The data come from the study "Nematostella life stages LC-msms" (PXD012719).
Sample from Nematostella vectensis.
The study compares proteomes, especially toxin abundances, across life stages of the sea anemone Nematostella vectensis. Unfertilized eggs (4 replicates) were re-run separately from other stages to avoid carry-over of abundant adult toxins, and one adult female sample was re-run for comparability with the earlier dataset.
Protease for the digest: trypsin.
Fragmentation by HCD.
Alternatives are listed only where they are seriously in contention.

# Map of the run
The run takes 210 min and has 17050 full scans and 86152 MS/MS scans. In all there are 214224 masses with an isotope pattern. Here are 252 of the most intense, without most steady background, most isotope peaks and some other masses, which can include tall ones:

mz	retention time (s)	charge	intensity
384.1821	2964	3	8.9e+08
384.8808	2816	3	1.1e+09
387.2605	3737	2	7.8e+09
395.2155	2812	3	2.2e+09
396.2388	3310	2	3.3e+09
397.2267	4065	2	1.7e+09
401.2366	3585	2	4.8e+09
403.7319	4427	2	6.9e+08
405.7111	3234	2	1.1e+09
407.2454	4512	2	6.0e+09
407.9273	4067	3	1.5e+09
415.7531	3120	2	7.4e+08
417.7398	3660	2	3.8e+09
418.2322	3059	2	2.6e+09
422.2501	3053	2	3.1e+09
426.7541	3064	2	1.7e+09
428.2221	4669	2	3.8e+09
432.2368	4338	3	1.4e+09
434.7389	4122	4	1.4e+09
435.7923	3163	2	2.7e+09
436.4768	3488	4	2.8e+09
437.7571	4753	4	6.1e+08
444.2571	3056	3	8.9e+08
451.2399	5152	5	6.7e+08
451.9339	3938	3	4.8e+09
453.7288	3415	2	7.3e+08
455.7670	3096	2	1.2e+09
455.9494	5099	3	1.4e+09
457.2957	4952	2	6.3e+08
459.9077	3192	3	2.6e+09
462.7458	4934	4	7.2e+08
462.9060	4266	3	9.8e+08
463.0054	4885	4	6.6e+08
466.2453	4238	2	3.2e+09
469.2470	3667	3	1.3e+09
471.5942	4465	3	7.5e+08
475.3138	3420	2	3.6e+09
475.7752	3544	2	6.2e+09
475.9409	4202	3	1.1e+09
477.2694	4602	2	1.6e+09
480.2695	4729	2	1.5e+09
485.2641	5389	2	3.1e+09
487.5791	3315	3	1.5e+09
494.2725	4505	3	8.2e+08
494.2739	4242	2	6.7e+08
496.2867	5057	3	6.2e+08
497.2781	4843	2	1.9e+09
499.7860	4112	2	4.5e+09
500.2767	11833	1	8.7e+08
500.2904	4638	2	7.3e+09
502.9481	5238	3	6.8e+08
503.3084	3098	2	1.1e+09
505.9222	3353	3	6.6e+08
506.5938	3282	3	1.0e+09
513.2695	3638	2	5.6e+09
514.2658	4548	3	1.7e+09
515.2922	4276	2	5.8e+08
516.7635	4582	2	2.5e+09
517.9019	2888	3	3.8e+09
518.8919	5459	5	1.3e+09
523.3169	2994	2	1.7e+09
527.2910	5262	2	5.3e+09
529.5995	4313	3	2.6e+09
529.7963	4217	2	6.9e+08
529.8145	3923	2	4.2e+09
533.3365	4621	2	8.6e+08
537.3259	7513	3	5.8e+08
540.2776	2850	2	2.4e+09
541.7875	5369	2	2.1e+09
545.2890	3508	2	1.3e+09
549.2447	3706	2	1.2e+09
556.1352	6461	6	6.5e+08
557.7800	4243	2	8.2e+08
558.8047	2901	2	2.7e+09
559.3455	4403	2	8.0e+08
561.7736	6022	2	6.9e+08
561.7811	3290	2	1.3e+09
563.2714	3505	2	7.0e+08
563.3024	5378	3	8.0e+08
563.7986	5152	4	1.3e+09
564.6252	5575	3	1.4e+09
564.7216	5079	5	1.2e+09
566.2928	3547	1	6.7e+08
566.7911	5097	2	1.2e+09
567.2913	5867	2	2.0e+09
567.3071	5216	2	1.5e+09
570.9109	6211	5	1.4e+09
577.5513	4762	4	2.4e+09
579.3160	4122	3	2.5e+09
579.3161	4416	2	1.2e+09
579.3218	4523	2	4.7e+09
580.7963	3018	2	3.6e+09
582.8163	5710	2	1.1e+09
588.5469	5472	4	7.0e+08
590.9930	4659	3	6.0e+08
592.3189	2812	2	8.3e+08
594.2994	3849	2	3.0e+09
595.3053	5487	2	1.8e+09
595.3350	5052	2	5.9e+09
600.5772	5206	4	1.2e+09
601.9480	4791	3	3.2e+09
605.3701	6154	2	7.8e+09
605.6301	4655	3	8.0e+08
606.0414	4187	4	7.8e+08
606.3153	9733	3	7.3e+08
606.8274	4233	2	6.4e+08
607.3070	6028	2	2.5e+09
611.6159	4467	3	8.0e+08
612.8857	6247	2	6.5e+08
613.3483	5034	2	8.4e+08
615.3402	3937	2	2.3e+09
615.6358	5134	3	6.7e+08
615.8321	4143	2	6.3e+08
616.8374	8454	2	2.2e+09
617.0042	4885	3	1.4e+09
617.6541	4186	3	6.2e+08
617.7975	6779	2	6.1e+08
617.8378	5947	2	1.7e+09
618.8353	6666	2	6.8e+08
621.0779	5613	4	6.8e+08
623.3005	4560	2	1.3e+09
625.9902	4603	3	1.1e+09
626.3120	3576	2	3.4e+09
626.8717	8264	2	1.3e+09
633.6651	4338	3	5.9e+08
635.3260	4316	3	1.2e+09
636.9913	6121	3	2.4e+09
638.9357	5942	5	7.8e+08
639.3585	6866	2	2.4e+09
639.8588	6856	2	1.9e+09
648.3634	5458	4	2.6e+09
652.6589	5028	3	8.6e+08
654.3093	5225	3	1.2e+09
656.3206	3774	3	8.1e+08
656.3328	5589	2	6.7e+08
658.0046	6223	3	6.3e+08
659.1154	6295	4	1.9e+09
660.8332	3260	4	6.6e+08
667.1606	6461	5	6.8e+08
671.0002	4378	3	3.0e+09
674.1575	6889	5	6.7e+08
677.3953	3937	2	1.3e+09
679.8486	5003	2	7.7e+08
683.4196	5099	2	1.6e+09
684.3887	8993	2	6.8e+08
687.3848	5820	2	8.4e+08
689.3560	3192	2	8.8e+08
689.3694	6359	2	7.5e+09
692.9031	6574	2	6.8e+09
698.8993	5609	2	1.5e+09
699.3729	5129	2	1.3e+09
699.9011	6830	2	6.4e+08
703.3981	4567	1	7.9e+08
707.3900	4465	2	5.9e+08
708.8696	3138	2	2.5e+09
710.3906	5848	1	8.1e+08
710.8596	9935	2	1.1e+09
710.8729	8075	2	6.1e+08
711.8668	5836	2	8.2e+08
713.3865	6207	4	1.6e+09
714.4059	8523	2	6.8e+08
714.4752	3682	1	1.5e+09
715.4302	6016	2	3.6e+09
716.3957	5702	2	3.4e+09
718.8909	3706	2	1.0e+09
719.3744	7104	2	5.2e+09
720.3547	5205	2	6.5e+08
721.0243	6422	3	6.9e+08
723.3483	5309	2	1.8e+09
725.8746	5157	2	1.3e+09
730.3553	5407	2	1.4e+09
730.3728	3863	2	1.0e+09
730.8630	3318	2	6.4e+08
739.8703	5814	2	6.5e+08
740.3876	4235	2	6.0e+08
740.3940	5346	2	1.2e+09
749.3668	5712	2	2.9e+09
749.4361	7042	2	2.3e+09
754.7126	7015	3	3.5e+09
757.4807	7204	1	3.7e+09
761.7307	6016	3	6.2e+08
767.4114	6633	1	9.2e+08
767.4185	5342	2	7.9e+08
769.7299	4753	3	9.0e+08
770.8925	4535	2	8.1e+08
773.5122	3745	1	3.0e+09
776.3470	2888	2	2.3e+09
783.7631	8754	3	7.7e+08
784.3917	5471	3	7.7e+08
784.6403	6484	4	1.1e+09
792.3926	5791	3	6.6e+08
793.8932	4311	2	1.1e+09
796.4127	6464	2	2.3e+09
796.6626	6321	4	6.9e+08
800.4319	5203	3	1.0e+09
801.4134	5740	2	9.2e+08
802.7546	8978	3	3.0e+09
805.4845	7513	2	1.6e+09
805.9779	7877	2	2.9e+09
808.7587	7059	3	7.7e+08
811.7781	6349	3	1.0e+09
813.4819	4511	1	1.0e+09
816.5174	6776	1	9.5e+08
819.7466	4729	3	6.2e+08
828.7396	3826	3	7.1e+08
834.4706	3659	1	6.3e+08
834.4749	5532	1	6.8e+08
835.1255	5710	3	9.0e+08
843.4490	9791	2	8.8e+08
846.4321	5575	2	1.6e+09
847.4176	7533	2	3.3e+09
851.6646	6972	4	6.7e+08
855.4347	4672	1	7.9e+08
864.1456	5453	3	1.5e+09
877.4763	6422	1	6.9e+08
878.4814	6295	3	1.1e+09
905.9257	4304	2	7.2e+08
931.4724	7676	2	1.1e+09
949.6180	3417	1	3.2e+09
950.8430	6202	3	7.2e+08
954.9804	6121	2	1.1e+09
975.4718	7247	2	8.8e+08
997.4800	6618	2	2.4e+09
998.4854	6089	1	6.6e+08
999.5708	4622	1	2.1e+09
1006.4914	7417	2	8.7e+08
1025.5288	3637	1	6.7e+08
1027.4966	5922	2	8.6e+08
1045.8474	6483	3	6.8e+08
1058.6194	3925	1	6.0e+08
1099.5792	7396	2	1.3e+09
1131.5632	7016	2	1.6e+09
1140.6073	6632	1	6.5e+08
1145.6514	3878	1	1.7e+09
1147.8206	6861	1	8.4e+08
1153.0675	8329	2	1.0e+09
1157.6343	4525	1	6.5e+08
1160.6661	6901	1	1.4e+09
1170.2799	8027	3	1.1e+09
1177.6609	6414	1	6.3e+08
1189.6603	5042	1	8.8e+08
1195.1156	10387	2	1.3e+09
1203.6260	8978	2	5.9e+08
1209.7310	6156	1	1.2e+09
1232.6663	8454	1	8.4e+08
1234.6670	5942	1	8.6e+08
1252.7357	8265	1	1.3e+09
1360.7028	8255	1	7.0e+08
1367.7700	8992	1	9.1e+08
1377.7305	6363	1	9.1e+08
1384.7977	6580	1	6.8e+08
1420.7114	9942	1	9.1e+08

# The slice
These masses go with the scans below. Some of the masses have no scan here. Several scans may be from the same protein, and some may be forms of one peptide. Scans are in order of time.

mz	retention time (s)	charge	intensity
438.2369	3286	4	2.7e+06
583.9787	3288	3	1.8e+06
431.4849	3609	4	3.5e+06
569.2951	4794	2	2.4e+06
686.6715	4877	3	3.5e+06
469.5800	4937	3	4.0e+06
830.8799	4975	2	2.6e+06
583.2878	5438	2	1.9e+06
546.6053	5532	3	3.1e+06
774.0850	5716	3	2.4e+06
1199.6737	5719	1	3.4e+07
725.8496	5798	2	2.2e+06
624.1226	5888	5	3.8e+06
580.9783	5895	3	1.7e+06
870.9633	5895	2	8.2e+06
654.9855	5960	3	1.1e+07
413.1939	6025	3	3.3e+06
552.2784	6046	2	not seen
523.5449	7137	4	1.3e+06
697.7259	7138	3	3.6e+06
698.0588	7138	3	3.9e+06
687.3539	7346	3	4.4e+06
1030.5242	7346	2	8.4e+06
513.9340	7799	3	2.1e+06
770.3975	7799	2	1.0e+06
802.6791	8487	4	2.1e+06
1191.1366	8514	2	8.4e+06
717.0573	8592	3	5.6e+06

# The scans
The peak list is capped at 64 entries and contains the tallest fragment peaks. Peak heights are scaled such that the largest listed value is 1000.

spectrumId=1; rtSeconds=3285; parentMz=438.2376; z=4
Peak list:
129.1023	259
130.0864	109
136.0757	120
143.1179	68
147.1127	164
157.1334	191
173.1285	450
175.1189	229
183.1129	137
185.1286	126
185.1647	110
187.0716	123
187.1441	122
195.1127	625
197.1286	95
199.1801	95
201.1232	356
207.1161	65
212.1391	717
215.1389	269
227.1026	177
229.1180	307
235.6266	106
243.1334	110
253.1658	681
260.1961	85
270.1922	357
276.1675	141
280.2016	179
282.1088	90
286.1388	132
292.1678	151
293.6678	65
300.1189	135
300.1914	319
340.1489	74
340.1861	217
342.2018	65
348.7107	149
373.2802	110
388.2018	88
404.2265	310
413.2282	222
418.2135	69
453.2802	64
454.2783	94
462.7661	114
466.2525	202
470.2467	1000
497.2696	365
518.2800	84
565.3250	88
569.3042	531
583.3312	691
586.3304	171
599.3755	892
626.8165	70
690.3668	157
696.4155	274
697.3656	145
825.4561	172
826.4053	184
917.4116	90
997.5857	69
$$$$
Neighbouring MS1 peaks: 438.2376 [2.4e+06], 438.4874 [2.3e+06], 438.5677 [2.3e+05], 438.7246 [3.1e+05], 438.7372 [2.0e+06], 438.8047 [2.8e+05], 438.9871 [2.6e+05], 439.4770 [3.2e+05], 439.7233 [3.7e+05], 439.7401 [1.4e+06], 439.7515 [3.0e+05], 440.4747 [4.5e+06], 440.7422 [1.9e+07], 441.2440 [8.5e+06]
Marked peaks:
- 175.1189: y1
- 276.1675: y2
- 413.2282: y3
- 207.1161: y3++
- 470.2467: y4
- 235.6266: y4++
- 583.3312: y5
- 292.1678: y5++
- 195.1127: y5+++
- 696.4155: y6
- 348.7107: y6++
- 825.4561: y7
- 462.7661: y8++
- 270.1922: b2
- 454.2783: b4
- 569.3042: b5
- 697.3656: b6
- 826.4053: b7
- 565.3250: y5-H2O
- 404.2265: y7-H2O++
- 518.2800: y9-H2O++
- 253.1658: b2-NH3
- 201.1232: int. EV-CO
- 215.1389: int. EI-CO
- 229.1180: int. EV
- 243.1334: int. EI
- 282.1088: int. PSD-H2O
- 300.1189: int. PSD
- 342.2018: int. VEI
Putative peptide: LRPSDQEVEIIGHTR, probability 0.99
From: Sarcosine dehydrogenase, mitochondrial (NEMVEDRAFT_v1g174872, A7SVT6)

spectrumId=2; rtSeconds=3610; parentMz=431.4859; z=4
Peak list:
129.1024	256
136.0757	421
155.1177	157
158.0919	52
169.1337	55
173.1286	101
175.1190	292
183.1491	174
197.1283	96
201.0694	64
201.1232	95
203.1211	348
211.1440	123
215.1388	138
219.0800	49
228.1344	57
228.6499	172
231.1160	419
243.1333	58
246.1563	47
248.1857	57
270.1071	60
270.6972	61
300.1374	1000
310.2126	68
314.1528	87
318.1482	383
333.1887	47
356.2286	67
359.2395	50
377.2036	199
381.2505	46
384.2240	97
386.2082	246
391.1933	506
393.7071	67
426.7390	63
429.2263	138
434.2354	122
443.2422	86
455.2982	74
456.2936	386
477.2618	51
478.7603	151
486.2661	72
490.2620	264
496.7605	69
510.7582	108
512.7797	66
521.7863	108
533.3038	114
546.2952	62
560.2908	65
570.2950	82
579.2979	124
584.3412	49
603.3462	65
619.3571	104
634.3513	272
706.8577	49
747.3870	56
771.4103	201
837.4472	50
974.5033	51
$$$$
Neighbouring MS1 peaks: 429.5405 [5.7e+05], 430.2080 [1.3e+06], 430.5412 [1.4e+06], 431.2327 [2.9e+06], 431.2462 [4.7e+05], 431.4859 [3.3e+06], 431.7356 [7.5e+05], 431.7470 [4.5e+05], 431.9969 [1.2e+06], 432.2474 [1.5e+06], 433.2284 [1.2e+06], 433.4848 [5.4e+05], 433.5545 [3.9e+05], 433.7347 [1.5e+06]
Marked peaks:
- 175.1190: y1
- 391.1933: y3
- 490.2620: y4
- 603.3462: y5
- 837.4472: y7
- 974.5033: y8
- 706.8577: y12++
- 197.1283: b2
- 310.2126: b3
- 443.2422: b8++
- 478.7603: b9++
- 560.2908: b10++
- 158.0919: y1-NH3
- 434.2354: b8-H2O++
- 169.1337: a2
- 381.2505: int. PLVA
- 136.0757: immonium Y
Putative peptide: VPLVAMHHAYIVSER selected as M+1, probability 0.99
From: Sarcosine dehydrogenase, mitochondrial (NEMVEDRAFT_v1g174872, A7SVT6)

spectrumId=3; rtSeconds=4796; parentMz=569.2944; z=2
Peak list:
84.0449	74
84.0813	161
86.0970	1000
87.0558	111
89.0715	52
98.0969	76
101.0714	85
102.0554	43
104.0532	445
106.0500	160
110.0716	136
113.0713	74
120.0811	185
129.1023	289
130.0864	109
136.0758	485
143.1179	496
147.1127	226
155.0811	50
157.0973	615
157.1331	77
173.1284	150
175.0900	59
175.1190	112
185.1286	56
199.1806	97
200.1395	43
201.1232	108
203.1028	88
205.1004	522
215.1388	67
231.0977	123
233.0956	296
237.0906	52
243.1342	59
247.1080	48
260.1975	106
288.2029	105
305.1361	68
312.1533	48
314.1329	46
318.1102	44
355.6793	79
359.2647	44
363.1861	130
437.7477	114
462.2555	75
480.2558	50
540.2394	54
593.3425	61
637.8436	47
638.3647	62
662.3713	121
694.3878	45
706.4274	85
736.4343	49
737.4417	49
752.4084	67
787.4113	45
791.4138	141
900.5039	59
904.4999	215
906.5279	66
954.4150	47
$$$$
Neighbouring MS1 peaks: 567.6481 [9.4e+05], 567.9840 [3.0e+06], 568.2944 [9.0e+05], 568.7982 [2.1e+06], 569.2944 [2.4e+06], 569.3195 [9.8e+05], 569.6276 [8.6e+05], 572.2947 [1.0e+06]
Marked peaks:
- 147.1127: y1
- 363.1861: y3
- 462.2555: y4
- 662.3713: y6
- 791.4138: y7
- 904.4999: y8
- 233.0956: b2
- 129.1023: y1-H2O
- 130.0864: y1-NH3
- 205.1004: a2
- 84.0449: immonium E-H2O
- 84.0813: immonium K-NH3
- 86.0970: immonium L/I
- 102.0554: immonium E
- 104.0532: immonium M
Putative peptide: TMLESIVSEK selected as M+1, probability 0.90
From: CYRIA/CYRIB Rac1 binding domain-containing protein (NEMVEDRAFT_v1g242616, A7S3J0)

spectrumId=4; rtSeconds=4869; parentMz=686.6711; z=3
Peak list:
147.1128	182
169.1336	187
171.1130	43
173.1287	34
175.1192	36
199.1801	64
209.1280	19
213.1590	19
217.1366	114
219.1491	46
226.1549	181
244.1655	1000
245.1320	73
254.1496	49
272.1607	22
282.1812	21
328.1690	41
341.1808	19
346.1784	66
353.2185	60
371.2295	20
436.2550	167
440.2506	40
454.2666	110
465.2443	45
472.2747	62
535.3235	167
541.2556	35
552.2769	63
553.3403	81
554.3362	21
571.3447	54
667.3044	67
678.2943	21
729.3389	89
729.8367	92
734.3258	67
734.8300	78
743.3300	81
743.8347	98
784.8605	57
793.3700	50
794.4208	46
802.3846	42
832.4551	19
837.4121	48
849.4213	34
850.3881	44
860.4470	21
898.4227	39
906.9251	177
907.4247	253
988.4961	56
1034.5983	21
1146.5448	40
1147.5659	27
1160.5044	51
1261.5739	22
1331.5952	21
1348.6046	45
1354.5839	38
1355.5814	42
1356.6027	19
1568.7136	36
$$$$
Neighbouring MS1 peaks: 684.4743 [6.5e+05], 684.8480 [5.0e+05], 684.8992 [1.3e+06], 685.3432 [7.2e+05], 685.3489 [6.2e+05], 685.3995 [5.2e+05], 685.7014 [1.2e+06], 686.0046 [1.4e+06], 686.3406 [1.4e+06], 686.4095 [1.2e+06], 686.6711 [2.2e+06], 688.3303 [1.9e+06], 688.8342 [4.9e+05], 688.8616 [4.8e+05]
Marked peaks:
- 147.1128: y1
- 244.1655: y2
- 472.2747: y4
- 571.3447: y5
- 245.1320: b2
- 346.1784: b3
- 1146.5448: b10
- 1261.5739: b11
- 1348.6046: b12
- 743.3300: b13++
- 906.9251: b16++
- 226.1549: y2-H2O
- 341.1808: y3-H2O
- 454.2666: y4-H2O
- 553.3403: y5-H2O
- 328.1690: b3-H2O
- 734.3258: b13-H2O++
- 217.1366: a2
- 171.1130: int. LG
- 213.1590: int. VL
- 254.1496: int. TLG-H2O
- 272.1607: int. TLG
- 465.2443: int. HVLD
- 734.8300: b13-H2O++ 13C
- 743.8347: b13++ 13C
- 907.4247: b16++ 13C
Putative peptide: LMTLGHC[Carbamidomethyl]YGIDSHVLDPK selected as M+2, probability 0.99
From: Sarcosine dehydrogenase, mitochondrial (NEMVEDRAFT_v1g174872, A7SVT6)

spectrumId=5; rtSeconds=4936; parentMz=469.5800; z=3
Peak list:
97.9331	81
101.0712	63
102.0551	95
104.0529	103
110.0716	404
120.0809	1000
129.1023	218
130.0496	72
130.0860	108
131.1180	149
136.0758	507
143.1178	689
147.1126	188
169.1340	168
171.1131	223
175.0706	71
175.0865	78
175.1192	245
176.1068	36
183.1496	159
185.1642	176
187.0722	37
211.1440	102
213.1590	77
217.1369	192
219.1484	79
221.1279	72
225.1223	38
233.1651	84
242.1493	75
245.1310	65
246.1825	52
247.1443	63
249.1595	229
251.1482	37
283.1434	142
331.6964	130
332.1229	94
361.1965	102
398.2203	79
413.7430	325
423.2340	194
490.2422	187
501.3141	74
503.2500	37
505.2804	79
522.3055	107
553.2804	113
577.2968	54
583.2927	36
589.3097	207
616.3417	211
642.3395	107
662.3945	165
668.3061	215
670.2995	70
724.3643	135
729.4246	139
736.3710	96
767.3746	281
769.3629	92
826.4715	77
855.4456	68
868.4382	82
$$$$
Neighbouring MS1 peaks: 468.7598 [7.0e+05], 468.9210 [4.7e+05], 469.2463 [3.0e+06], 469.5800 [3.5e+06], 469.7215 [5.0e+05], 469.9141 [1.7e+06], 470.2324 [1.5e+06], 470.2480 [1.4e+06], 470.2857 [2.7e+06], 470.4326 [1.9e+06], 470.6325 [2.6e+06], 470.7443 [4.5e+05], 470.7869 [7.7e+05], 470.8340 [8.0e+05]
Marked peaks:
- 147.1126: y1
- 505.2804: y4
- 642.3395: y5
- 855.4456: y7
- 583.2927: y9++
- 242.1493: b2
- 129.1023: y1-H2O
- 130.0860: y1-NH3
- 225.1223: b2-NH3
- 101.0712: immonium Q
- 104.0529: immonium M
- 110.0716: immonium H
- 120.0809: immonium F
- 136.0758: immonium Y
Putative peptide: LQFYNVHLNMK, probability 0.99
From: WASH1 WAHD domain-containing protein (NEMVEDRAFT_v1g242858, A7S4U2)

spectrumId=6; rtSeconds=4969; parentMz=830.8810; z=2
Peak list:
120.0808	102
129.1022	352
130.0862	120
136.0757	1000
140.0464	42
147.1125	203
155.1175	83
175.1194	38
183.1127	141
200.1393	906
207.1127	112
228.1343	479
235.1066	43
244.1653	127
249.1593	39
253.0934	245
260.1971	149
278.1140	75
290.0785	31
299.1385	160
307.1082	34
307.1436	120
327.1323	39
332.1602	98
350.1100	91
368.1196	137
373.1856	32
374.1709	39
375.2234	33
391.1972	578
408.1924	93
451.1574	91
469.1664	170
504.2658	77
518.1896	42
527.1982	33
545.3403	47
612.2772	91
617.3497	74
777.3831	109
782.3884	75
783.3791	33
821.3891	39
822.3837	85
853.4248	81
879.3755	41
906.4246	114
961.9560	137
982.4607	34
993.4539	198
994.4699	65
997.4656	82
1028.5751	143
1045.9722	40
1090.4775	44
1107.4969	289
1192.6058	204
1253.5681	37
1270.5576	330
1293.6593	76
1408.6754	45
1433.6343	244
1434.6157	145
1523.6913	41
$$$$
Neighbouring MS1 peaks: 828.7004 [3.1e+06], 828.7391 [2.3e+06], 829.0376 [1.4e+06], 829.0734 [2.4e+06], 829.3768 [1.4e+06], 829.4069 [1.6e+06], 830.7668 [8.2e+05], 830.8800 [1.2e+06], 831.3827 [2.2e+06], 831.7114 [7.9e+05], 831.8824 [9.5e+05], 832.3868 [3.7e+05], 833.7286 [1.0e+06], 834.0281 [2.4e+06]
Marked peaks:
- 147.1125: y1
- 307.1436: y2
- 408.1924: y3
- 612.2772: y5
- 782.3884: y7
- 853.4248: y8
- 982.4607: y9
- 1192.6058: y11
- 1293.6593: y12
- 1408.6754: y13
- 1523.6913: y14
- 253.0934: b2
- 368.1196: b3
- 469.1664: b4
- 879.3755: b8
- 1253.5681: b12
- 129.1022: y1-H2O
- 130.0862: y1-NH3
- 350.1100: b3-H2O
- 451.1574: b4-H2O
- 822.3837: prec-NH3++
- 120.0808: immonium F
Putative peptide: HDDTPLEAGLGFTC[Carbamidomethyl]K, probability 0.90
From: Sarcosine dehydrogenase, mitochondrial (NEMVEDRAFT_v1g174872, A7SVT6)
Likely co-fragmented peptide: NLYYNSEC[Carbamidomethyl]IEDIK, charge 2, m/z 830.88; its peaks: b2 228.1343, y2 260.1971, y3 375.2234, b3 391.1972, y4 504.2658, y5 617.3497, y6 777.3831, y7 906.4246, y8 993.4539, y9 1107.4969, y10 1270.5576

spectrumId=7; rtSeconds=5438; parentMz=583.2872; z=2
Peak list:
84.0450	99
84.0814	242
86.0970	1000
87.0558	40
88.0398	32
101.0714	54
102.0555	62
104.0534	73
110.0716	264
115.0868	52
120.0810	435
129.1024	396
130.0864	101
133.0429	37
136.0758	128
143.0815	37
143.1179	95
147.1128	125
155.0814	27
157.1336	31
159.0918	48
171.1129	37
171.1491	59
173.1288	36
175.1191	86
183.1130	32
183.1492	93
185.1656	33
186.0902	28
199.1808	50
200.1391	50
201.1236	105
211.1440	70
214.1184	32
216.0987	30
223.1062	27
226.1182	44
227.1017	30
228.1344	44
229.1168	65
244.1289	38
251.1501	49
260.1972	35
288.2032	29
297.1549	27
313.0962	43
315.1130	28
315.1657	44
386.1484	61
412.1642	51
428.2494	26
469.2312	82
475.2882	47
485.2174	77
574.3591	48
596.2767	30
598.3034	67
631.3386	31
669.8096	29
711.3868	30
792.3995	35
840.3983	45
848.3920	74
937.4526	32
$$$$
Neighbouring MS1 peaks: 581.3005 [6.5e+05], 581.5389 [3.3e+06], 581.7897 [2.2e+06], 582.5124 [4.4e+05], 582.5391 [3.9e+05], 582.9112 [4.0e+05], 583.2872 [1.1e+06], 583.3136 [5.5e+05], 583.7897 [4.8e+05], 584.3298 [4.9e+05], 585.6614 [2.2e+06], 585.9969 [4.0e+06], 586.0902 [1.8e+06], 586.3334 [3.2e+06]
Marked peaks:
- 175.1191: y1
- 288.2032: y2
- 631.3386: y5
- 848.3920: y7
- 171.1129: b2
- 143.1179: a2
- 84.0450: immonium E-H2O
- 86.0970: immonium L/I
- 88.0398: immonium D
- 102.0555: immonium E
- 120.0810: immonium F
- 133.0429: immonium C(cam)
Putative peptide: GLFGC[Carbamidomethyl]DVELR, probability 0.65
From: Perlecan-like protein (NEMVEDRAFT_v1g213715, A7SKK7), if the peptide is right

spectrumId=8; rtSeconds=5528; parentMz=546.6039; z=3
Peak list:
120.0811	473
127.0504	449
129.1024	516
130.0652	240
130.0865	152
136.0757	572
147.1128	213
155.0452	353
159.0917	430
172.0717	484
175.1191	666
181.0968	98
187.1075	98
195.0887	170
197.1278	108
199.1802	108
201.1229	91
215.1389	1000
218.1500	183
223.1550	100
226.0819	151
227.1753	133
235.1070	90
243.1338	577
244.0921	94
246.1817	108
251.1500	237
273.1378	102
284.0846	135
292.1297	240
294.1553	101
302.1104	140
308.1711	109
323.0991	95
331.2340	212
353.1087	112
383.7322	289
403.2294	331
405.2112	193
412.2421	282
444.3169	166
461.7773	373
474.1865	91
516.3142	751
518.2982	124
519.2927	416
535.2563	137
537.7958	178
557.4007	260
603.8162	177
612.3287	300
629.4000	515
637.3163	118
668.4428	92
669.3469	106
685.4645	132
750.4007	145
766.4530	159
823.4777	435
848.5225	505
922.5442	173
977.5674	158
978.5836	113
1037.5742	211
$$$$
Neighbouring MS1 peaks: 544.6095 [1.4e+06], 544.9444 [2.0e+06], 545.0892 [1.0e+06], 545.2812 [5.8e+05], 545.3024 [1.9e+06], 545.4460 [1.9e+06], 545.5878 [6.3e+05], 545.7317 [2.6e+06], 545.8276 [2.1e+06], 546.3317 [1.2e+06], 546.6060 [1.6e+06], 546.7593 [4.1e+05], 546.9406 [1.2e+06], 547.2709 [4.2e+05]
Marked peaks:
- 175.1191: y1
- 403.2294: y3
- 516.3142: y4
- 629.4000: y5
- 766.4530: y6
- 383.7322: y6++
- 823.4777: y7
- 412.2421: y7++
- 922.5442: y8
- 461.7773: y8++
- 1037.5742: y9
- 519.2927: y9++
- 612.3287: y10++
- 669.3469: y11++
- 172.0717: b2
- 603.8162: y10-NH3++
- 155.0452: b2-NH3
- 284.0846: b3-NH3
- 195.0887: int. GH
- 199.1802: int. II-CO
- 223.1550: int. HI-CO
- 226.0819: int. NE-H2O
- 227.1753: int. II
- 244.0921: int. NE
- 251.1500: int. HI
- 294.1553: int. VGH
- 308.1711: int. GHI
- 159.0917: immonium W
Putative peptide: GNENWDVGHIILDR, probability 0.99
From: Right handed beta helix domain-containing protein (NEMVEDRAFT_v1g170503, A7SGU4)

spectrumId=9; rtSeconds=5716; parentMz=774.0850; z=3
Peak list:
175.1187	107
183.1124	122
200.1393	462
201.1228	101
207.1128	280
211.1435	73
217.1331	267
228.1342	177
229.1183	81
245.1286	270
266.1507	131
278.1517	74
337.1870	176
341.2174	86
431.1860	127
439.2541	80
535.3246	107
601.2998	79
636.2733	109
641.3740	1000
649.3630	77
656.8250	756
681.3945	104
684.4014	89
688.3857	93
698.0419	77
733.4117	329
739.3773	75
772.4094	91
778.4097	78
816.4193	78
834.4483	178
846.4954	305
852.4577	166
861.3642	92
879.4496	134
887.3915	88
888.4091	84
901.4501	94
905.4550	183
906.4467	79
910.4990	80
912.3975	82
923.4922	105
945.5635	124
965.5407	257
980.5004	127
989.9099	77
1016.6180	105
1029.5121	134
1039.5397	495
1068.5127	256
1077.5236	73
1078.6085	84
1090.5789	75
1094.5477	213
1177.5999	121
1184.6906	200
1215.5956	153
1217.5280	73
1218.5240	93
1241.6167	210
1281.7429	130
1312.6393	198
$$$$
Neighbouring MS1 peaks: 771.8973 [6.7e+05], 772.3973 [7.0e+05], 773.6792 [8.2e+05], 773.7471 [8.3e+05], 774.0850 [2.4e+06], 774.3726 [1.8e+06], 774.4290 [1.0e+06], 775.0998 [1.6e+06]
Marked peaks:
- 535.3246: y4
- 649.3630: y5
- 778.4097: y6
- 879.4496: y7
- 980.5004: y8
- 1094.5477: y9
- 1241.6167: y10
- 834.4483: y14++
- 698.0419: y18+++
- 228.1342: b2
- 739.3773: b7
- 852.4577: b8
- 965.5407: b9
- 1077.5236: y9-NH3
- 200.1393: a2
Putative peptide: NLHSISSLLLFNTTENPYKK selected as M+1, probability 0.99
From: WASH1 WAHD domain-containing protein (NEMVEDRAFT_v1g242858, A7S4U2)

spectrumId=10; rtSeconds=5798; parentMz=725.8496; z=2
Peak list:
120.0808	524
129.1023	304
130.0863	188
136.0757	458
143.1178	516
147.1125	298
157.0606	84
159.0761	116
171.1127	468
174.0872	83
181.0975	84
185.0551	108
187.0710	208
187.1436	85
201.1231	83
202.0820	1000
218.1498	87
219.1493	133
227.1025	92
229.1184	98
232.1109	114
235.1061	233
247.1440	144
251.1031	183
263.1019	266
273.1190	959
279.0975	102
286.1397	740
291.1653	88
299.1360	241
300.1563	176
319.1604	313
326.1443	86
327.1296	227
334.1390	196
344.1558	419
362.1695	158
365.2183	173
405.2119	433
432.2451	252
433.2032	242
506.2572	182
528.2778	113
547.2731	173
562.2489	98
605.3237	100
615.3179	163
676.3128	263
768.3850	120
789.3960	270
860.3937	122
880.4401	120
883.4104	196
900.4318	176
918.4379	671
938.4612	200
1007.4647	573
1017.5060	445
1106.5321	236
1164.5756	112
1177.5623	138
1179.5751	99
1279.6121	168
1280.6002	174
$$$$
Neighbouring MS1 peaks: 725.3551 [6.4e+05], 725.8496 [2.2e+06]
Marked peaks:
- 147.1125: y1
- 218.1498: y2
- 365.2183: y3
- 528.2778: y4
- 615.3179: y5
- 860.3937: y7
- 1007.4647: y8
- 1106.5321: y9
- 1177.5623: y10
- 202.0820: b2
- 273.1190: b3
- 344.1558: b4
- 129.1023: y1-H2O
- 130.0863: y1-NH3
- 201.1231: y2-NH3
- 185.0551: b2-NH3
- 326.1443: b4-H2O
- 327.1296: b4-NH3
- 174.0872: a2
- 120.0808: immonium F
- 136.0757: immonium Y
Putative peptide: SNAAVFNMSYFAK selected as M+1, probability 0.99
From: Sarcosine dehydrogenase, mitochondrial (NEMVEDRAFT_v1g174872, A7SVT6)

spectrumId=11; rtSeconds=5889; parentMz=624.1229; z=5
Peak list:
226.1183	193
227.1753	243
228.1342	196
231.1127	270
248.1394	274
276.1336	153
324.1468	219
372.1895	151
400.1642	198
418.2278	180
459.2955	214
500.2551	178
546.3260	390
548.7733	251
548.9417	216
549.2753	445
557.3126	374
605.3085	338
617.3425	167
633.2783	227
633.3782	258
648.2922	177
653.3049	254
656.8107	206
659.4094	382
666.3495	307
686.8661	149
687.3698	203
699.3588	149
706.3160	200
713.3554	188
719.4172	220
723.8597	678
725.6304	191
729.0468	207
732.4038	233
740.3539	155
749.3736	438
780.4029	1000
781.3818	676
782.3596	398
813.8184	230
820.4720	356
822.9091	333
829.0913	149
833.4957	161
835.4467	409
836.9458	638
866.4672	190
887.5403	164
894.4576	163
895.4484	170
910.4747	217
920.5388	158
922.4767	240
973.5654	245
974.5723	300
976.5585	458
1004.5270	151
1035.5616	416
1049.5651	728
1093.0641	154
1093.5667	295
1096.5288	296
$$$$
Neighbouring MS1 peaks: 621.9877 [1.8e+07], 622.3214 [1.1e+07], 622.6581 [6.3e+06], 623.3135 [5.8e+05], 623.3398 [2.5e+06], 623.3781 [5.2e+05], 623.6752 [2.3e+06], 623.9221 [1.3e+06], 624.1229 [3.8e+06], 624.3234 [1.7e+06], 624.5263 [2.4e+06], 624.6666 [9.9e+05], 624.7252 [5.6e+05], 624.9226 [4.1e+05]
Marked peaks:
- 719.4172: y6
- 820.4720: y7
- 976.5585: y9
- 557.3126: y10++
- 666.3495: y12++
- 723.8597: y13++
- 780.4029: y14++
- 836.9458: y15++
- 1093.0641: y20++
- 729.0468: y20+++
- 829.0913: y23+++
- 276.1336: b2
- 835.4467: b16++
- 372.1895: b3-NH3
- 656.8107: b13-H2O++
- 713.3554: b14-H2O++
- 248.1394: a2
- 228.1342: int. LGG
- 400.1642: int. PGMN
- 1093.5667: y20++ 13C
Putative peptide: QFLGGQDGKPGMNILIDSMHGVTGPYVKR selected as M+1, probability 0.85
From: phosphoglucomutase (alpha-D-glucose-1,6-bisphosphate-dependent) (NEMVEDRAFT_v1g235307, A7SDH5)

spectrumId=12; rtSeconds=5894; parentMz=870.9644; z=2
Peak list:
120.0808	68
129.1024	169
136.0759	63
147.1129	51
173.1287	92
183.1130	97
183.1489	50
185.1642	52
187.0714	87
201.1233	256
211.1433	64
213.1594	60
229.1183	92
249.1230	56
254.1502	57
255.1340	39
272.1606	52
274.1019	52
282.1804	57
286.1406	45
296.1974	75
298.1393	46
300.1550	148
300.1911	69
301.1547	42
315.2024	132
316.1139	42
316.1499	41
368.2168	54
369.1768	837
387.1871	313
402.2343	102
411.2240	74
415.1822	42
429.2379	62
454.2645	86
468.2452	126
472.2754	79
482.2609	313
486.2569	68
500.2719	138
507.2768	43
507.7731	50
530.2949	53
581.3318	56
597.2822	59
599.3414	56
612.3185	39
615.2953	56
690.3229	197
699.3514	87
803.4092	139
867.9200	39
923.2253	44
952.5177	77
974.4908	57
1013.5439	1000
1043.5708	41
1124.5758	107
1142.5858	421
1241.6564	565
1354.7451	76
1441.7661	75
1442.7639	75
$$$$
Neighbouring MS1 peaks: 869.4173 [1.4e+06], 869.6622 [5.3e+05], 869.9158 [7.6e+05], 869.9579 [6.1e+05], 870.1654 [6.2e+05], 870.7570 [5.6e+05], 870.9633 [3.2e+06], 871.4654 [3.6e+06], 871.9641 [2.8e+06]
Marked peaks:
- 147.1129: y1
- 315.2024: y3
- 402.2343: y4
- 530.2949: y5
- 690.3229: y6
- 803.4092: y7
- 1013.5439: y9
- 507.2768: y9++
- 1142.5858: y10
- 1241.6564: y11
- 1354.7451: y12
- 1441.7661: y13
- 187.0714: b2
- 300.1550: b3
- 387.1871: b4
- 500.2719: b5
- 599.3414: b6
- 129.1024: y1-H2O
- 201.1233: y2-NH3
- 1124.5758: y10-H2O
- 369.1768: b4-H2O
- 482.2609: b5-H2O
- 581.3318: b6-H2O
- 272.1606: a3
- 472.2754: a5
- 183.1489: int. PI-CO
- 185.1642: int. IV-CO
- 211.1433: int. PI
- 213.1594: int. IV
- 229.1183: int. DI
- 282.1804: int. SIV-H2O
- 298.1393: int. DIS-H2O
- 300.1911: int. SIV
- 316.1499: int. DIS
- 429.2379: int. DISI
- 612.3185: int. PIIC[Carbamidomethyl]Q
- 699.3514: int. PIIC[Carbamidomethyl]QS
- 1442.7639: y13 13C
Putative peptide: ADISIVEPIIC[Carbamidomethyl]QSPAK, probability 0.99
From: Right handed beta helix domain-containing protein (NEMVEDRAFT_v1g170503, A7SGU4)

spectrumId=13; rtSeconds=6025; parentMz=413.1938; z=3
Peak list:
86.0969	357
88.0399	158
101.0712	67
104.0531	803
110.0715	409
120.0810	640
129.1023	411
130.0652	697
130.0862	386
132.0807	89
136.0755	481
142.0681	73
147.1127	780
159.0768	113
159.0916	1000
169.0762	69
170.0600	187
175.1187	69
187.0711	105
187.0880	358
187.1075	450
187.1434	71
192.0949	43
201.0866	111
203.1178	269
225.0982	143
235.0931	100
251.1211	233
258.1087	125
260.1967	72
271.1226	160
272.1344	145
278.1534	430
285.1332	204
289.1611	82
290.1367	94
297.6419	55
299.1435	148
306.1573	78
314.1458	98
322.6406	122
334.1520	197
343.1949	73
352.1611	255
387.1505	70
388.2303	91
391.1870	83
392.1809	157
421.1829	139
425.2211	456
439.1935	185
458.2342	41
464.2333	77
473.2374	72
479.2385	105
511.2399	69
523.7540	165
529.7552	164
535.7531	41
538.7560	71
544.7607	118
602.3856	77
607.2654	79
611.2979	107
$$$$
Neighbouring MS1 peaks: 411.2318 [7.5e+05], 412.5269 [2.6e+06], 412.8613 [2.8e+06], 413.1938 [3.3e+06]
Marked peaks: nothing assigned
Putative peptide: none found

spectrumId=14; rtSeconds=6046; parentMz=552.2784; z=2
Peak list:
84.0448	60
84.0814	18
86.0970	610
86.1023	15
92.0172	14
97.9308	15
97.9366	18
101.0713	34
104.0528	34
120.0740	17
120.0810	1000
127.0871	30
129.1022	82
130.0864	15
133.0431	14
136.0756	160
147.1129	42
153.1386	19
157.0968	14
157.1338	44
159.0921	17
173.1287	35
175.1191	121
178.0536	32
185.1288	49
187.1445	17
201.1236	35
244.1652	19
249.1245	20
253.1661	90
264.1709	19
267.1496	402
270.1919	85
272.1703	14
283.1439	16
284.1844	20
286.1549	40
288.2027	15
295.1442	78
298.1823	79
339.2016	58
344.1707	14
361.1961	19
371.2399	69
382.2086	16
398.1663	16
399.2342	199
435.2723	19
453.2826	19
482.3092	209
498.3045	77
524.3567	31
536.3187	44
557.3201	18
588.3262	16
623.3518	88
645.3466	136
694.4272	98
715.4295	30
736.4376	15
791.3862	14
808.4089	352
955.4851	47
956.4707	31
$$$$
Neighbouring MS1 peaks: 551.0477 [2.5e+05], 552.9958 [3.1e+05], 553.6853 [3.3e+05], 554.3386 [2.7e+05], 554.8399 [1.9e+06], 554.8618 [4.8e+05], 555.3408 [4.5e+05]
Marked peaks:
- 175.1191: y1
- 361.1961: y2
- 588.3262: y4
- 645.3466: y5
- 808.4089: y6
- 955.4851: y7
- 295.1442: b2
- 344.1707: y2-NH3
- 286.1549: y4-NH3++
- 791.3862: y6-NH3
- 267.1496: a2
- 86.0970: immonium L/I
- 120.0810: immonium F
- 136.0756: immonium Y
- 159.0921: immonium W
Putative peptide: FFYGNLWR selected as M+1, probability 0.99
From: Right handed beta helix domain-containing protein (NEMVEDRAFT_v1g170503, A7SGU4)

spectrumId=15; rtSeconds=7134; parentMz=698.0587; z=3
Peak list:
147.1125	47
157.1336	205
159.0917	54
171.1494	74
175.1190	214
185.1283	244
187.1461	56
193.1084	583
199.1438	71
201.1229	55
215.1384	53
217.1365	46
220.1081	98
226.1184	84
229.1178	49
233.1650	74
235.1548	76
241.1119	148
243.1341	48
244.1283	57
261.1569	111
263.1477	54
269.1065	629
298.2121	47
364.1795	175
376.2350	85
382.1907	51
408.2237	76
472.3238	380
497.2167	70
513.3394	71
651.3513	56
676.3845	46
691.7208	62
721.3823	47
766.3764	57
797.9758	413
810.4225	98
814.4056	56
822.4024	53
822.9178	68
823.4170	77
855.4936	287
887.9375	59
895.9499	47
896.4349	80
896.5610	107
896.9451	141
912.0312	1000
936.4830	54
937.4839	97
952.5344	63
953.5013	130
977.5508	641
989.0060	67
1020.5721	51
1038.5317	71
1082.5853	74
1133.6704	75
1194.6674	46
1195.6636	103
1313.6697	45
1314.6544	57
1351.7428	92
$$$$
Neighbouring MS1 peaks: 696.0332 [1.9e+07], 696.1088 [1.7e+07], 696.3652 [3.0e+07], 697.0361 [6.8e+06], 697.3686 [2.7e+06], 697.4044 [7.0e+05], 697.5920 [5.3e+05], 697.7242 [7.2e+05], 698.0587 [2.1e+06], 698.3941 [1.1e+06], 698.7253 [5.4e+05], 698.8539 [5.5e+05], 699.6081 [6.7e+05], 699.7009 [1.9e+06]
Marked peaks:
- 175.1190: y1
- 472.3238: y4
- 896.5610: y8
- 797.9758: y14++
- 855.4936: y15++
- 912.0312: y16++
- 977.5508: y17++
- 269.1065: b2
- 382.1907: b3
- 497.2167: b4
- 810.4225: b14++
- 364.1795: b3-H2O
- 241.1119: a2
- 691.7208: prec-H2O+++
- 157.1336: int. IA-CO
- 185.1283: int. IA
- 201.1229: int. LD-CO
- 229.1178: int. LD
- 298.2121: int. IAL
Putative peptide: HMLDAQVMLRPLVDIALR selected as M+1, probability 0.90
From: phosphoglucomutase (alpha-D-glucose-1,6-bisphosphate-dependent) (NEMVEDRAFT_v1g235307, A7SDH5)

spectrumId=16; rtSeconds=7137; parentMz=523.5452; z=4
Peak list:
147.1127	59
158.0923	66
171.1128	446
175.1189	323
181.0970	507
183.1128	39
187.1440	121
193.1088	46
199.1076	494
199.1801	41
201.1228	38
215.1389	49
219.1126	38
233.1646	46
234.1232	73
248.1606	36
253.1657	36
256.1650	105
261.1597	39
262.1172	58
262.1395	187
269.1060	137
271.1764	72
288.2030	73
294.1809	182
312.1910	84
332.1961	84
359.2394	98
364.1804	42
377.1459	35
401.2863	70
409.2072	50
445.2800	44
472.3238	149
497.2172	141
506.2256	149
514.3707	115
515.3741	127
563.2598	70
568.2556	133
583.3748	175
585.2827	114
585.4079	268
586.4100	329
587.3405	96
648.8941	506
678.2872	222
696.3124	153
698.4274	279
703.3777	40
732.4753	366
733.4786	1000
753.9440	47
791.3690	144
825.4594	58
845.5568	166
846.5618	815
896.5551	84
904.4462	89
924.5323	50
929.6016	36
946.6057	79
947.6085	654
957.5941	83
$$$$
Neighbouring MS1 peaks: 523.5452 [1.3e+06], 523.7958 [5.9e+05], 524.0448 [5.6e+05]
Marked peaks:
- 175.1189: y1
- 288.2030: y2
- 359.2394: y3
- 472.3238: y4
- 294.1809: y5++
- 896.5551: y8
- 583.3748: y10++
- 648.8941: y11++
- 698.4274: y12++
- 269.1060: b2
- 497.2172: b4
- 568.2556: b5
- 696.3124: b6
- 703.3777: b12++
- 158.0923: y1-NH3
- 271.1764: y2-NH3
- 753.9440: y13-NH3++
- 364.1804: b3-H2O
Putative peptide: HMLDAQVMLRPLVDIALR, probability 0.99
From: phosphoglucomutase (alpha-D-glucose-1,6-bisphosphate-dependent) (NEMVEDRAFT_v1g235307, A7SDH5)

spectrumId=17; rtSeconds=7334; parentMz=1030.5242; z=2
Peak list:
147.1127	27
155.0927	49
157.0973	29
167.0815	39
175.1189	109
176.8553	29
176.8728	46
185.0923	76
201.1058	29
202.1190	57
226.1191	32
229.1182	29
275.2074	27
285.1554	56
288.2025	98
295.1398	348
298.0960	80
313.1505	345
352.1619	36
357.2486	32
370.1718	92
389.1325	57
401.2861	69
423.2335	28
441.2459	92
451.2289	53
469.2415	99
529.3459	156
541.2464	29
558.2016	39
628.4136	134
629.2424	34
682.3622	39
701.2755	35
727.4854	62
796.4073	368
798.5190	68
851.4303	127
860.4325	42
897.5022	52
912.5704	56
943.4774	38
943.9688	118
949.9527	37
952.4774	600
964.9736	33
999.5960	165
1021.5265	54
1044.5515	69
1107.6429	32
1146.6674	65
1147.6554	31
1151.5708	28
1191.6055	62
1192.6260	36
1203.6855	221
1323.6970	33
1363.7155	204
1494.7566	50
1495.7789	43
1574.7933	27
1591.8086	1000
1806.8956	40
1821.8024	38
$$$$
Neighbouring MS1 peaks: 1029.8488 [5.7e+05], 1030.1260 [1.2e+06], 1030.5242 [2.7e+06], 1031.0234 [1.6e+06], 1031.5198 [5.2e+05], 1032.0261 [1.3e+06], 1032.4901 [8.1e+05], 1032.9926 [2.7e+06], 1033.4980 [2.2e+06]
Marked peaks:
- 175.1189: y1
- 288.2025: y2
- 401.2861: y3
- 529.3459: y4
- 628.4136: y5
- 727.4854: y6
- 798.5190: y7
- 912.5704: y8
- 999.5960: y9
- 1146.6674: y10
- 1203.6855: y11
- 1363.7155: y12
- 682.3622: y12++
- 1494.7566: y13
- 1591.8086: y14
- 796.4073: y14++
- 860.4325: y15++
- 1806.8956: y16
- 952.4774: y17++
- 157.0973: b2
- 469.2415: b5
- 1574.7933: y14-NH3
- 851.4303: y15-H2O++
- 943.4774: y17-H2O++
- 943.9688: y17-NH3++
- 451.2289: b5-H2O
- 441.2459: a5
- 1021.5265: prec-H2O++
- 167.0815: int. PS-H2O
- 185.0923: int. PS
- 226.1191: int. QP
- 285.1554: int. NAV
- 295.1398: int. PSQ-H2O
- 313.1505: int. PSQ
- 389.1325: int. PMC[Carbamidomethyl]
- 541.2464: int. PSQPM
- 701.2755: int. PSQPMC[Carbamidomethyl]
Putative peptide: GVPSQPMC[Carbamidomethyl]GFSNAVVQILR, probability 0.99
From: Glutaredoxin-related protein 5, mitochondrial (NEMVEDRAFT_v1g131043, A7STF1)

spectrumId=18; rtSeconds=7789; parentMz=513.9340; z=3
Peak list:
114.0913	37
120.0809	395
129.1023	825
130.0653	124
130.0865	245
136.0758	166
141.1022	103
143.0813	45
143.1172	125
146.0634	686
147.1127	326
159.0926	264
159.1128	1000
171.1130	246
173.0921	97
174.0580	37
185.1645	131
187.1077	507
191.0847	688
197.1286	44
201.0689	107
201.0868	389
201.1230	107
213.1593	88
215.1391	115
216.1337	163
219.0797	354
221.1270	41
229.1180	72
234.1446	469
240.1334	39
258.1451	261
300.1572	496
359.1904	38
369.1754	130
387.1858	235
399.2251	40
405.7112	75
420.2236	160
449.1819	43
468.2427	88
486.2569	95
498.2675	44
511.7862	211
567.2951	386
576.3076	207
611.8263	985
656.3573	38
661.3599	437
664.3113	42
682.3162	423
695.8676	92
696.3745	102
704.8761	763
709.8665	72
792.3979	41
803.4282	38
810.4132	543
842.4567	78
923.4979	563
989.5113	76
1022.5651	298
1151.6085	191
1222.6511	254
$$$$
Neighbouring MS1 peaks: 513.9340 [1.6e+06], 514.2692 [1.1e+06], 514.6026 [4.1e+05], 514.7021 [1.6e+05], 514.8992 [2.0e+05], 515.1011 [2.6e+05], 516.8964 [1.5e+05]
Marked peaks:
- 147.1127: y1
- 234.1446: y2
- 420.2236: y3
- 567.2951: y4
- 682.3162: y5
- 810.4132: y6
- 405.7112: y6++
- 923.4979: y7
- 1022.5651: y8
- 511.7862: y8++
- 1151.6085: y9
- 576.3076: y9++
- 1222.6511: y10
- 611.8263: y10++
- 661.3599: y11++
- 704.8761: y12++
- 219.0797: b2
- 129.1023: y1-H2O
- 130.0865: y1-NH3
- 216.1337: y2-H2O
- 664.3113: y5-H2O
- 792.3979: y6-H2O
- 695.8676: y12-H2O++
- 201.0689: b2-H2O
- 191.0847: a2
- 143.1172: int. VA-CO
- 159.1128: int. SV-CO
- 171.1130: int. VA
- 173.0921: int. AE-CO
- 185.1645: int. VL-CO
- 187.1077: int. SV
- 201.0868: int. AE
- 201.1230: int. EV-CO
- 213.1593: int. VL
- 229.1180: int. EV
- 240.1334: int. SVA-H2O
- 258.1451: int. SVA
- 300.1572: int. VAE
- 387.1858: int. SVAE
- 399.2251: int. VAEV
- 449.1819: int. DFW
- 120.0809: immonium F
- 159.0926: immonium W
- 696.3745: y12-H2O++ 13C
Putative peptide: MSVAEVLKDFWSK, probability 0.99
From: phosphoglucomutase (alpha-D-glucose-1,6-bisphosphate-dependent) (NEMVEDRAFT_v1g235307, A7SDH5)

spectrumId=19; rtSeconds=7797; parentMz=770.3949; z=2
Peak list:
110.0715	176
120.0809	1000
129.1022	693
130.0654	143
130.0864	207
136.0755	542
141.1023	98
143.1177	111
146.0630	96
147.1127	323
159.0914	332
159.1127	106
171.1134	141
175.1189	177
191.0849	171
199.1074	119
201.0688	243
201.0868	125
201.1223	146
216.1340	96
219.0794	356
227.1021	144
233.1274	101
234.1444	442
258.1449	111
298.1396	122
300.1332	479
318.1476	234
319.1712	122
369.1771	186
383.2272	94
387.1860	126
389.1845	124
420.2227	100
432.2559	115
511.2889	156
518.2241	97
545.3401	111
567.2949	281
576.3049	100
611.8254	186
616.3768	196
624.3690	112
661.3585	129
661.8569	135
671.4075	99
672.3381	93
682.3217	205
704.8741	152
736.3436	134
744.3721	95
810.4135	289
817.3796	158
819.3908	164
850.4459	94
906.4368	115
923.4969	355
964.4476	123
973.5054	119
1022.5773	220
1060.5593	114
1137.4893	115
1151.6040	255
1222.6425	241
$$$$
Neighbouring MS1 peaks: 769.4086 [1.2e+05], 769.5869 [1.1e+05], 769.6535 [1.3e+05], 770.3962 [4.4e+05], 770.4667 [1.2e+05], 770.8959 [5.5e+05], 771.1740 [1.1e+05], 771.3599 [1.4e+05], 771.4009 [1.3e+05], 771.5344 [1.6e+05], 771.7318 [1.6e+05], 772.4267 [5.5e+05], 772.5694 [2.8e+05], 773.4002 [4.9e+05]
Same neutral mass as scan 18, at another charge and at about the same time. The peaks in common include that scan's y6, y7, y9, y9++, y10, y10++, y11++ and y12++.
Marked peaks:
- 147.1127: y1
- 234.1444: y2
- 420.2227: y3
- 567.2949: y4
- 682.3217: y5
- 810.4135: y6
- 923.4969: y7
- 1151.6040: y9
- 576.3049: y9++
- 1222.6425: y10
- 611.8254: y10++
- 661.3585: y11++
- 704.8741: y12++
- 219.0794: b2
- 318.1476: b3
- 389.1845: b4
- 518.2241: b5
- 973.5054: b9
- 129.1022: y1-H2O
- 130.0864: y1-NH3
- 216.1340: y2-H2O
- 201.0688: b2-H2O
- 300.1332: b3-H2O
- 191.0849: a2
- 143.1177: int. VA-CO
- 171.1134: int. VA
- 201.0868: int. AE
- 258.1449: int. SVA
- 387.1860: int. SVAE
- 120.0809: immonium F
- 159.0914: immonium W
- 661.8569: y11++ 13C
Putative peptide: MSVAEVLKDFWSK, probability 0.99
From: phosphoglucomutase (alpha-D-glucose-1,6-bisphosphate-dependent) (NEMVEDRAFT_v1g235307, A7SDH5)

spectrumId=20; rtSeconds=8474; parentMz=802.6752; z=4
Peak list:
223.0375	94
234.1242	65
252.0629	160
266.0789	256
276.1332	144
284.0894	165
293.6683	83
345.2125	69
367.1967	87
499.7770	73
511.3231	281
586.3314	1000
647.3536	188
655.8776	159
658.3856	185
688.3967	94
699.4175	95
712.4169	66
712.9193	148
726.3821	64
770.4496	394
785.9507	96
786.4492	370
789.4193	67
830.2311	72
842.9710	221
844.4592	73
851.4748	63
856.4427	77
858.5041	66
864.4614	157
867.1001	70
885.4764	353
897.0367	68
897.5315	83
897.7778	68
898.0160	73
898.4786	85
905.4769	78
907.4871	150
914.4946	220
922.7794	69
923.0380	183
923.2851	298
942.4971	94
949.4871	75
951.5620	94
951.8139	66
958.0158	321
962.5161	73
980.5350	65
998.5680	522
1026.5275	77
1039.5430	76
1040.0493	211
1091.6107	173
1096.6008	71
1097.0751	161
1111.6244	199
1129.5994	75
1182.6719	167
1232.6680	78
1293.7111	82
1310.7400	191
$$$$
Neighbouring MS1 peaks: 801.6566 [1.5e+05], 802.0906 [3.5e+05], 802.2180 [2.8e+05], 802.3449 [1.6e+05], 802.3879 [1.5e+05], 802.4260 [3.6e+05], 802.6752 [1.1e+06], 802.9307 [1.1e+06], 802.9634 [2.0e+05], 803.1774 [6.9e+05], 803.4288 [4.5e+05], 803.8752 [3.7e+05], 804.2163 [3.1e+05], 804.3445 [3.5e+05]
Marked peaks:
- 586.3314: y5
- 293.6683: y5++
- 699.4175: y6
- 770.4496: y7
- 885.4764: y8
- 998.5680: y9
- 499.7770: y9++
- 1182.6719: y11
- 1310.7400: y12
- 655.8776: y12++
- 712.4169: y13++
- 785.9507: y14++
- 842.9710: y15++
- 907.4871: y16++
- 958.0158: y17++
- 1039.5430: y18++
- 511.3231: b5
- 658.3856: b6
- 786.4492: b7
- 1129.5994: b10
- 1293.7111: y12-NH3
- 647.3536: y12-NH3++
- 898.4786: y16-H2O++
- 276.1332: int. FQ
- 712.9193: y13++ 13C
- 1040.0493: y18++ 13C
Putative peptide: KPVSVFQQTNYTENFIQAILDAIPAKDR selected as M+1, probability 0.85
From: phosphoglucomutase (alpha-D-glucose-1,6-bisphosphate-dependent) (NEMVEDRAFT_v1g235307, A7SDH5)

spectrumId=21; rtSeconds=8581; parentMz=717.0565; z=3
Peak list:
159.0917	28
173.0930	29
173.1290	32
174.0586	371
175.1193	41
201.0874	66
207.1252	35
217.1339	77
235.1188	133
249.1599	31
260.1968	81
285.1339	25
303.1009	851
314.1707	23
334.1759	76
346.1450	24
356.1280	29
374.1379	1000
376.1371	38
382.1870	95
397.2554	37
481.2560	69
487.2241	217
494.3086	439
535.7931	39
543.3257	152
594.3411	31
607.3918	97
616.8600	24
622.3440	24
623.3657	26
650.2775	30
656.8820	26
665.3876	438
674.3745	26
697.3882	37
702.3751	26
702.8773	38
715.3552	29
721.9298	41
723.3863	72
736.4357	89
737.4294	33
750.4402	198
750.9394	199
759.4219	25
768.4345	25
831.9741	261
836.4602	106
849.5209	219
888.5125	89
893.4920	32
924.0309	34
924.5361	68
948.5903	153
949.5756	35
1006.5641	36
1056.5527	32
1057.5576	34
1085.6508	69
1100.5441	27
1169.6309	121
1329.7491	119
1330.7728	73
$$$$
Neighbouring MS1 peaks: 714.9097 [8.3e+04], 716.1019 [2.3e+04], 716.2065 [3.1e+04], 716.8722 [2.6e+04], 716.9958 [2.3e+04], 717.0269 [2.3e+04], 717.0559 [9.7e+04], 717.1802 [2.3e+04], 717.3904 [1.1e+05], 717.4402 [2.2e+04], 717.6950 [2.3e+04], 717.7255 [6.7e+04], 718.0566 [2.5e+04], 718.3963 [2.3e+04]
Marked peaks:
- 260.1968: y2
- 397.2554: y3
- 494.3086: y4
- 607.3918: y5
- 736.4357: y6
- 849.5209: y7
- 948.5903: y8
- 1085.6508: y9
- 543.3257: y9++
- 616.8600: y10++
- 665.3876: y11++
- 721.9298: y12++
- 750.4402: y13++
- 831.9741: y14++
- 888.5125: y15++
- 924.0309: y16++
- 174.0586: b1
- 303.1009: b2
- 374.1379: b3
- 487.2241: b4
- 356.1280: b3-H2O
- 346.1450: a3
- 173.0930: int. EA-CO
- 201.0874: int. EA
- 207.1252: int. PH-CO
- 235.1188: int. PH
- 285.1339: int. FH
- 314.1707: int. EAL
- 334.1759: int. LYG
- 382.1870: int. PFH
- 481.2560: int. PFHV
- 594.3411: int. PFHVL
- 723.3863: int. PFHVLE
- 750.9394: y13++ 13C
- 924.5361: y16++ 13C
Putative peptide: [Acetyl]-MEALYGLPFHVLEIPHLK, probability 0.99
From: Oligosaccharyltransferase complex subunit (NEMVEDRAFT_v1g203710, A7RXS0)

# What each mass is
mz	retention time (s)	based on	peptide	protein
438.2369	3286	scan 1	LRPSDQEVEIIGHTR	Sarcosine dehydrogenase, mitochondrial (A7SVT6)
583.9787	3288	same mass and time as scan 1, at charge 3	LRPSDQEVEIIGHTR	Sarcosine dehydrogenase, mitochondrial (A7SVT6)
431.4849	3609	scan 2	VPLVAMHHAYIVSER selected as M+1	Sarcosine dehydrogenase, mitochondrial (A7SVT6)
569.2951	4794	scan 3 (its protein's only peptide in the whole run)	TMLESIVSEK selected as M+1	CYRIA/CYRIB Rac1 binding domain-containing protein (A7S3J0) (rests on one peptide)
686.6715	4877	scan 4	LMTLGHC[Carbamidomethyl]YGIDSHVLDPK selected as M+2	Sarcosine dehydrogenase, mitochondrial (A7SVT6)
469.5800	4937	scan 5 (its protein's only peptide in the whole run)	LQFYNVHLNMK	WASH1 WAHD domain-containing protein (A7S4U2) (rests on one peptide)
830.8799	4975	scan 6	HDDTPLEAGLGFTC[Carbamidomethyl]K	Sarcosine dehydrogenase, mitochondrial (A7SVT6)
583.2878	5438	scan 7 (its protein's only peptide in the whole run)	GLFGC[Carbamidomethyl]DVELR (uncertain)	Perlecan-like protein (A7SKK7), if the peptide is right (rests on one peptide)
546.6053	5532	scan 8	GNENWDVGHIILDR	Right handed beta helix domain-containing protein (A7SGU4)
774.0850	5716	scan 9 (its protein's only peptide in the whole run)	NLHSISSLLLFNTTENPYKK selected as M+1	WASH1 WAHD domain-containing protein (A7S4U2) (rests on one peptide)
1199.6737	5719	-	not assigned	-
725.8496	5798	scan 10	SNAAVFNMSYFAK selected as M+1	Sarcosine dehydrogenase, mitochondrial (A7SVT6)
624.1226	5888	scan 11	QFLGGQDGKPGMNILIDSMHGVTGPYVKR selected as M+1	phosphoglucomutase (alpha-D-glucose-1,6-bisphosphate-dependent) (A7SDH5)
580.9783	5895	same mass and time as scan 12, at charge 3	ADISIVEPIIC[Carbamidomethyl]QSPAK	Right handed beta helix domain-containing protein (A7SGU4)
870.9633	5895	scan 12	ADISIVEPIIC[Carbamidomethyl]QSPAK	Right handed beta helix domain-containing protein (A7SGU4)
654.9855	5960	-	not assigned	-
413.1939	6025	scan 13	not assigned	-
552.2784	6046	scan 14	FFYGNLWR selected as M+1	Right handed beta helix domain-containing protein (A7SGU4)
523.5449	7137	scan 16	HMLDAQVMLRPLVDIALR	phosphoglucomutase (alpha-D-glucose-1,6-bisphosphate-dependent) (A7SDH5)
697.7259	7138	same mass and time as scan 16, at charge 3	HMLDAQVMLRPLVDIALR	phosphoglucomutase (alpha-D-glucose-1,6-bisphosphate-dependent) (A7SDH5)
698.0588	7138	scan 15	HMLDAQVMLRPLVDIALR selected as M+1	phosphoglucomutase (alpha-D-glucose-1,6-bisphosphate-dependent) (A7SDH5)
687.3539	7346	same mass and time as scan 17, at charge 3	GVPSQPMC[Carbamidomethyl]GFSNAVVQILR	Glutaredoxin-related protein 5, mitochondrial (A7STF1)
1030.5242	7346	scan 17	GVPSQPMC[Carbamidomethyl]GFSNAVVQILR	Glutaredoxin-related protein 5, mitochondrial (A7STF1)
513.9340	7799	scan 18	MSVAEVLKDFWSK	phosphoglucomutase (alpha-D-glucose-1,6-bisphosphate-dependent) (A7SDH5)
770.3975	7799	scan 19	MSVAEVLKDFWSK	phosphoglucomutase (alpha-D-glucose-1,6-bisphosphate-dependent) (A7SDH5)
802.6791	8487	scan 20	KPVSVFQQTNYTENFIQAILDAIPAKDR selected as M+1	phosphoglucomutase (alpha-D-glucose-1,6-bisphosphate-dependent) (A7SDH5)
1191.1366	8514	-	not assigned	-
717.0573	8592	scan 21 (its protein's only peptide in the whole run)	[Acetyl]-MEALYGLPFHVLEIPHLK	Oligosaccharyltransferase complex subunit (A7RXS0) (rests on one peptide)

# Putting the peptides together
- Scans 1, 2, 4, 6 and 10: 5 peptides of Sarcosine dehydrogenase, mitochondrial (NEMVEDRAFT_v1g174872, A7SVT6). These scans cover residues 111-125, 162-179, 280-294, 561-573 and 781-795 of its 926 residues.
- Scans 5 and 9: 2 peptides of WASH1 WAHD domain-containing protein (NEMVEDRAFT_v1g242858, A7S4U2). These scans cover residues 130-140 and 157-176 of its 448 residues.
- Scans 8, 12 and 14: 3 peptides of Right handed beta helix domain-containing protein (NEMVEDRAFT_v1g170503, A7SGU4). These scans cover residues 86-101, 148-155 and 535-548 of its 552 residues.
- Scans 11, 15, 16, 18, 19 and 20: 4 peptides of phosphoglucomutase (alpha-D-glucose-1,6-bisphosphate-dependent) (NEMVEDRAFT_v1g235307, A7SDH5). These scans cover residues 24-51, 207-235, 407-419 and 532-549 of its 566 residues.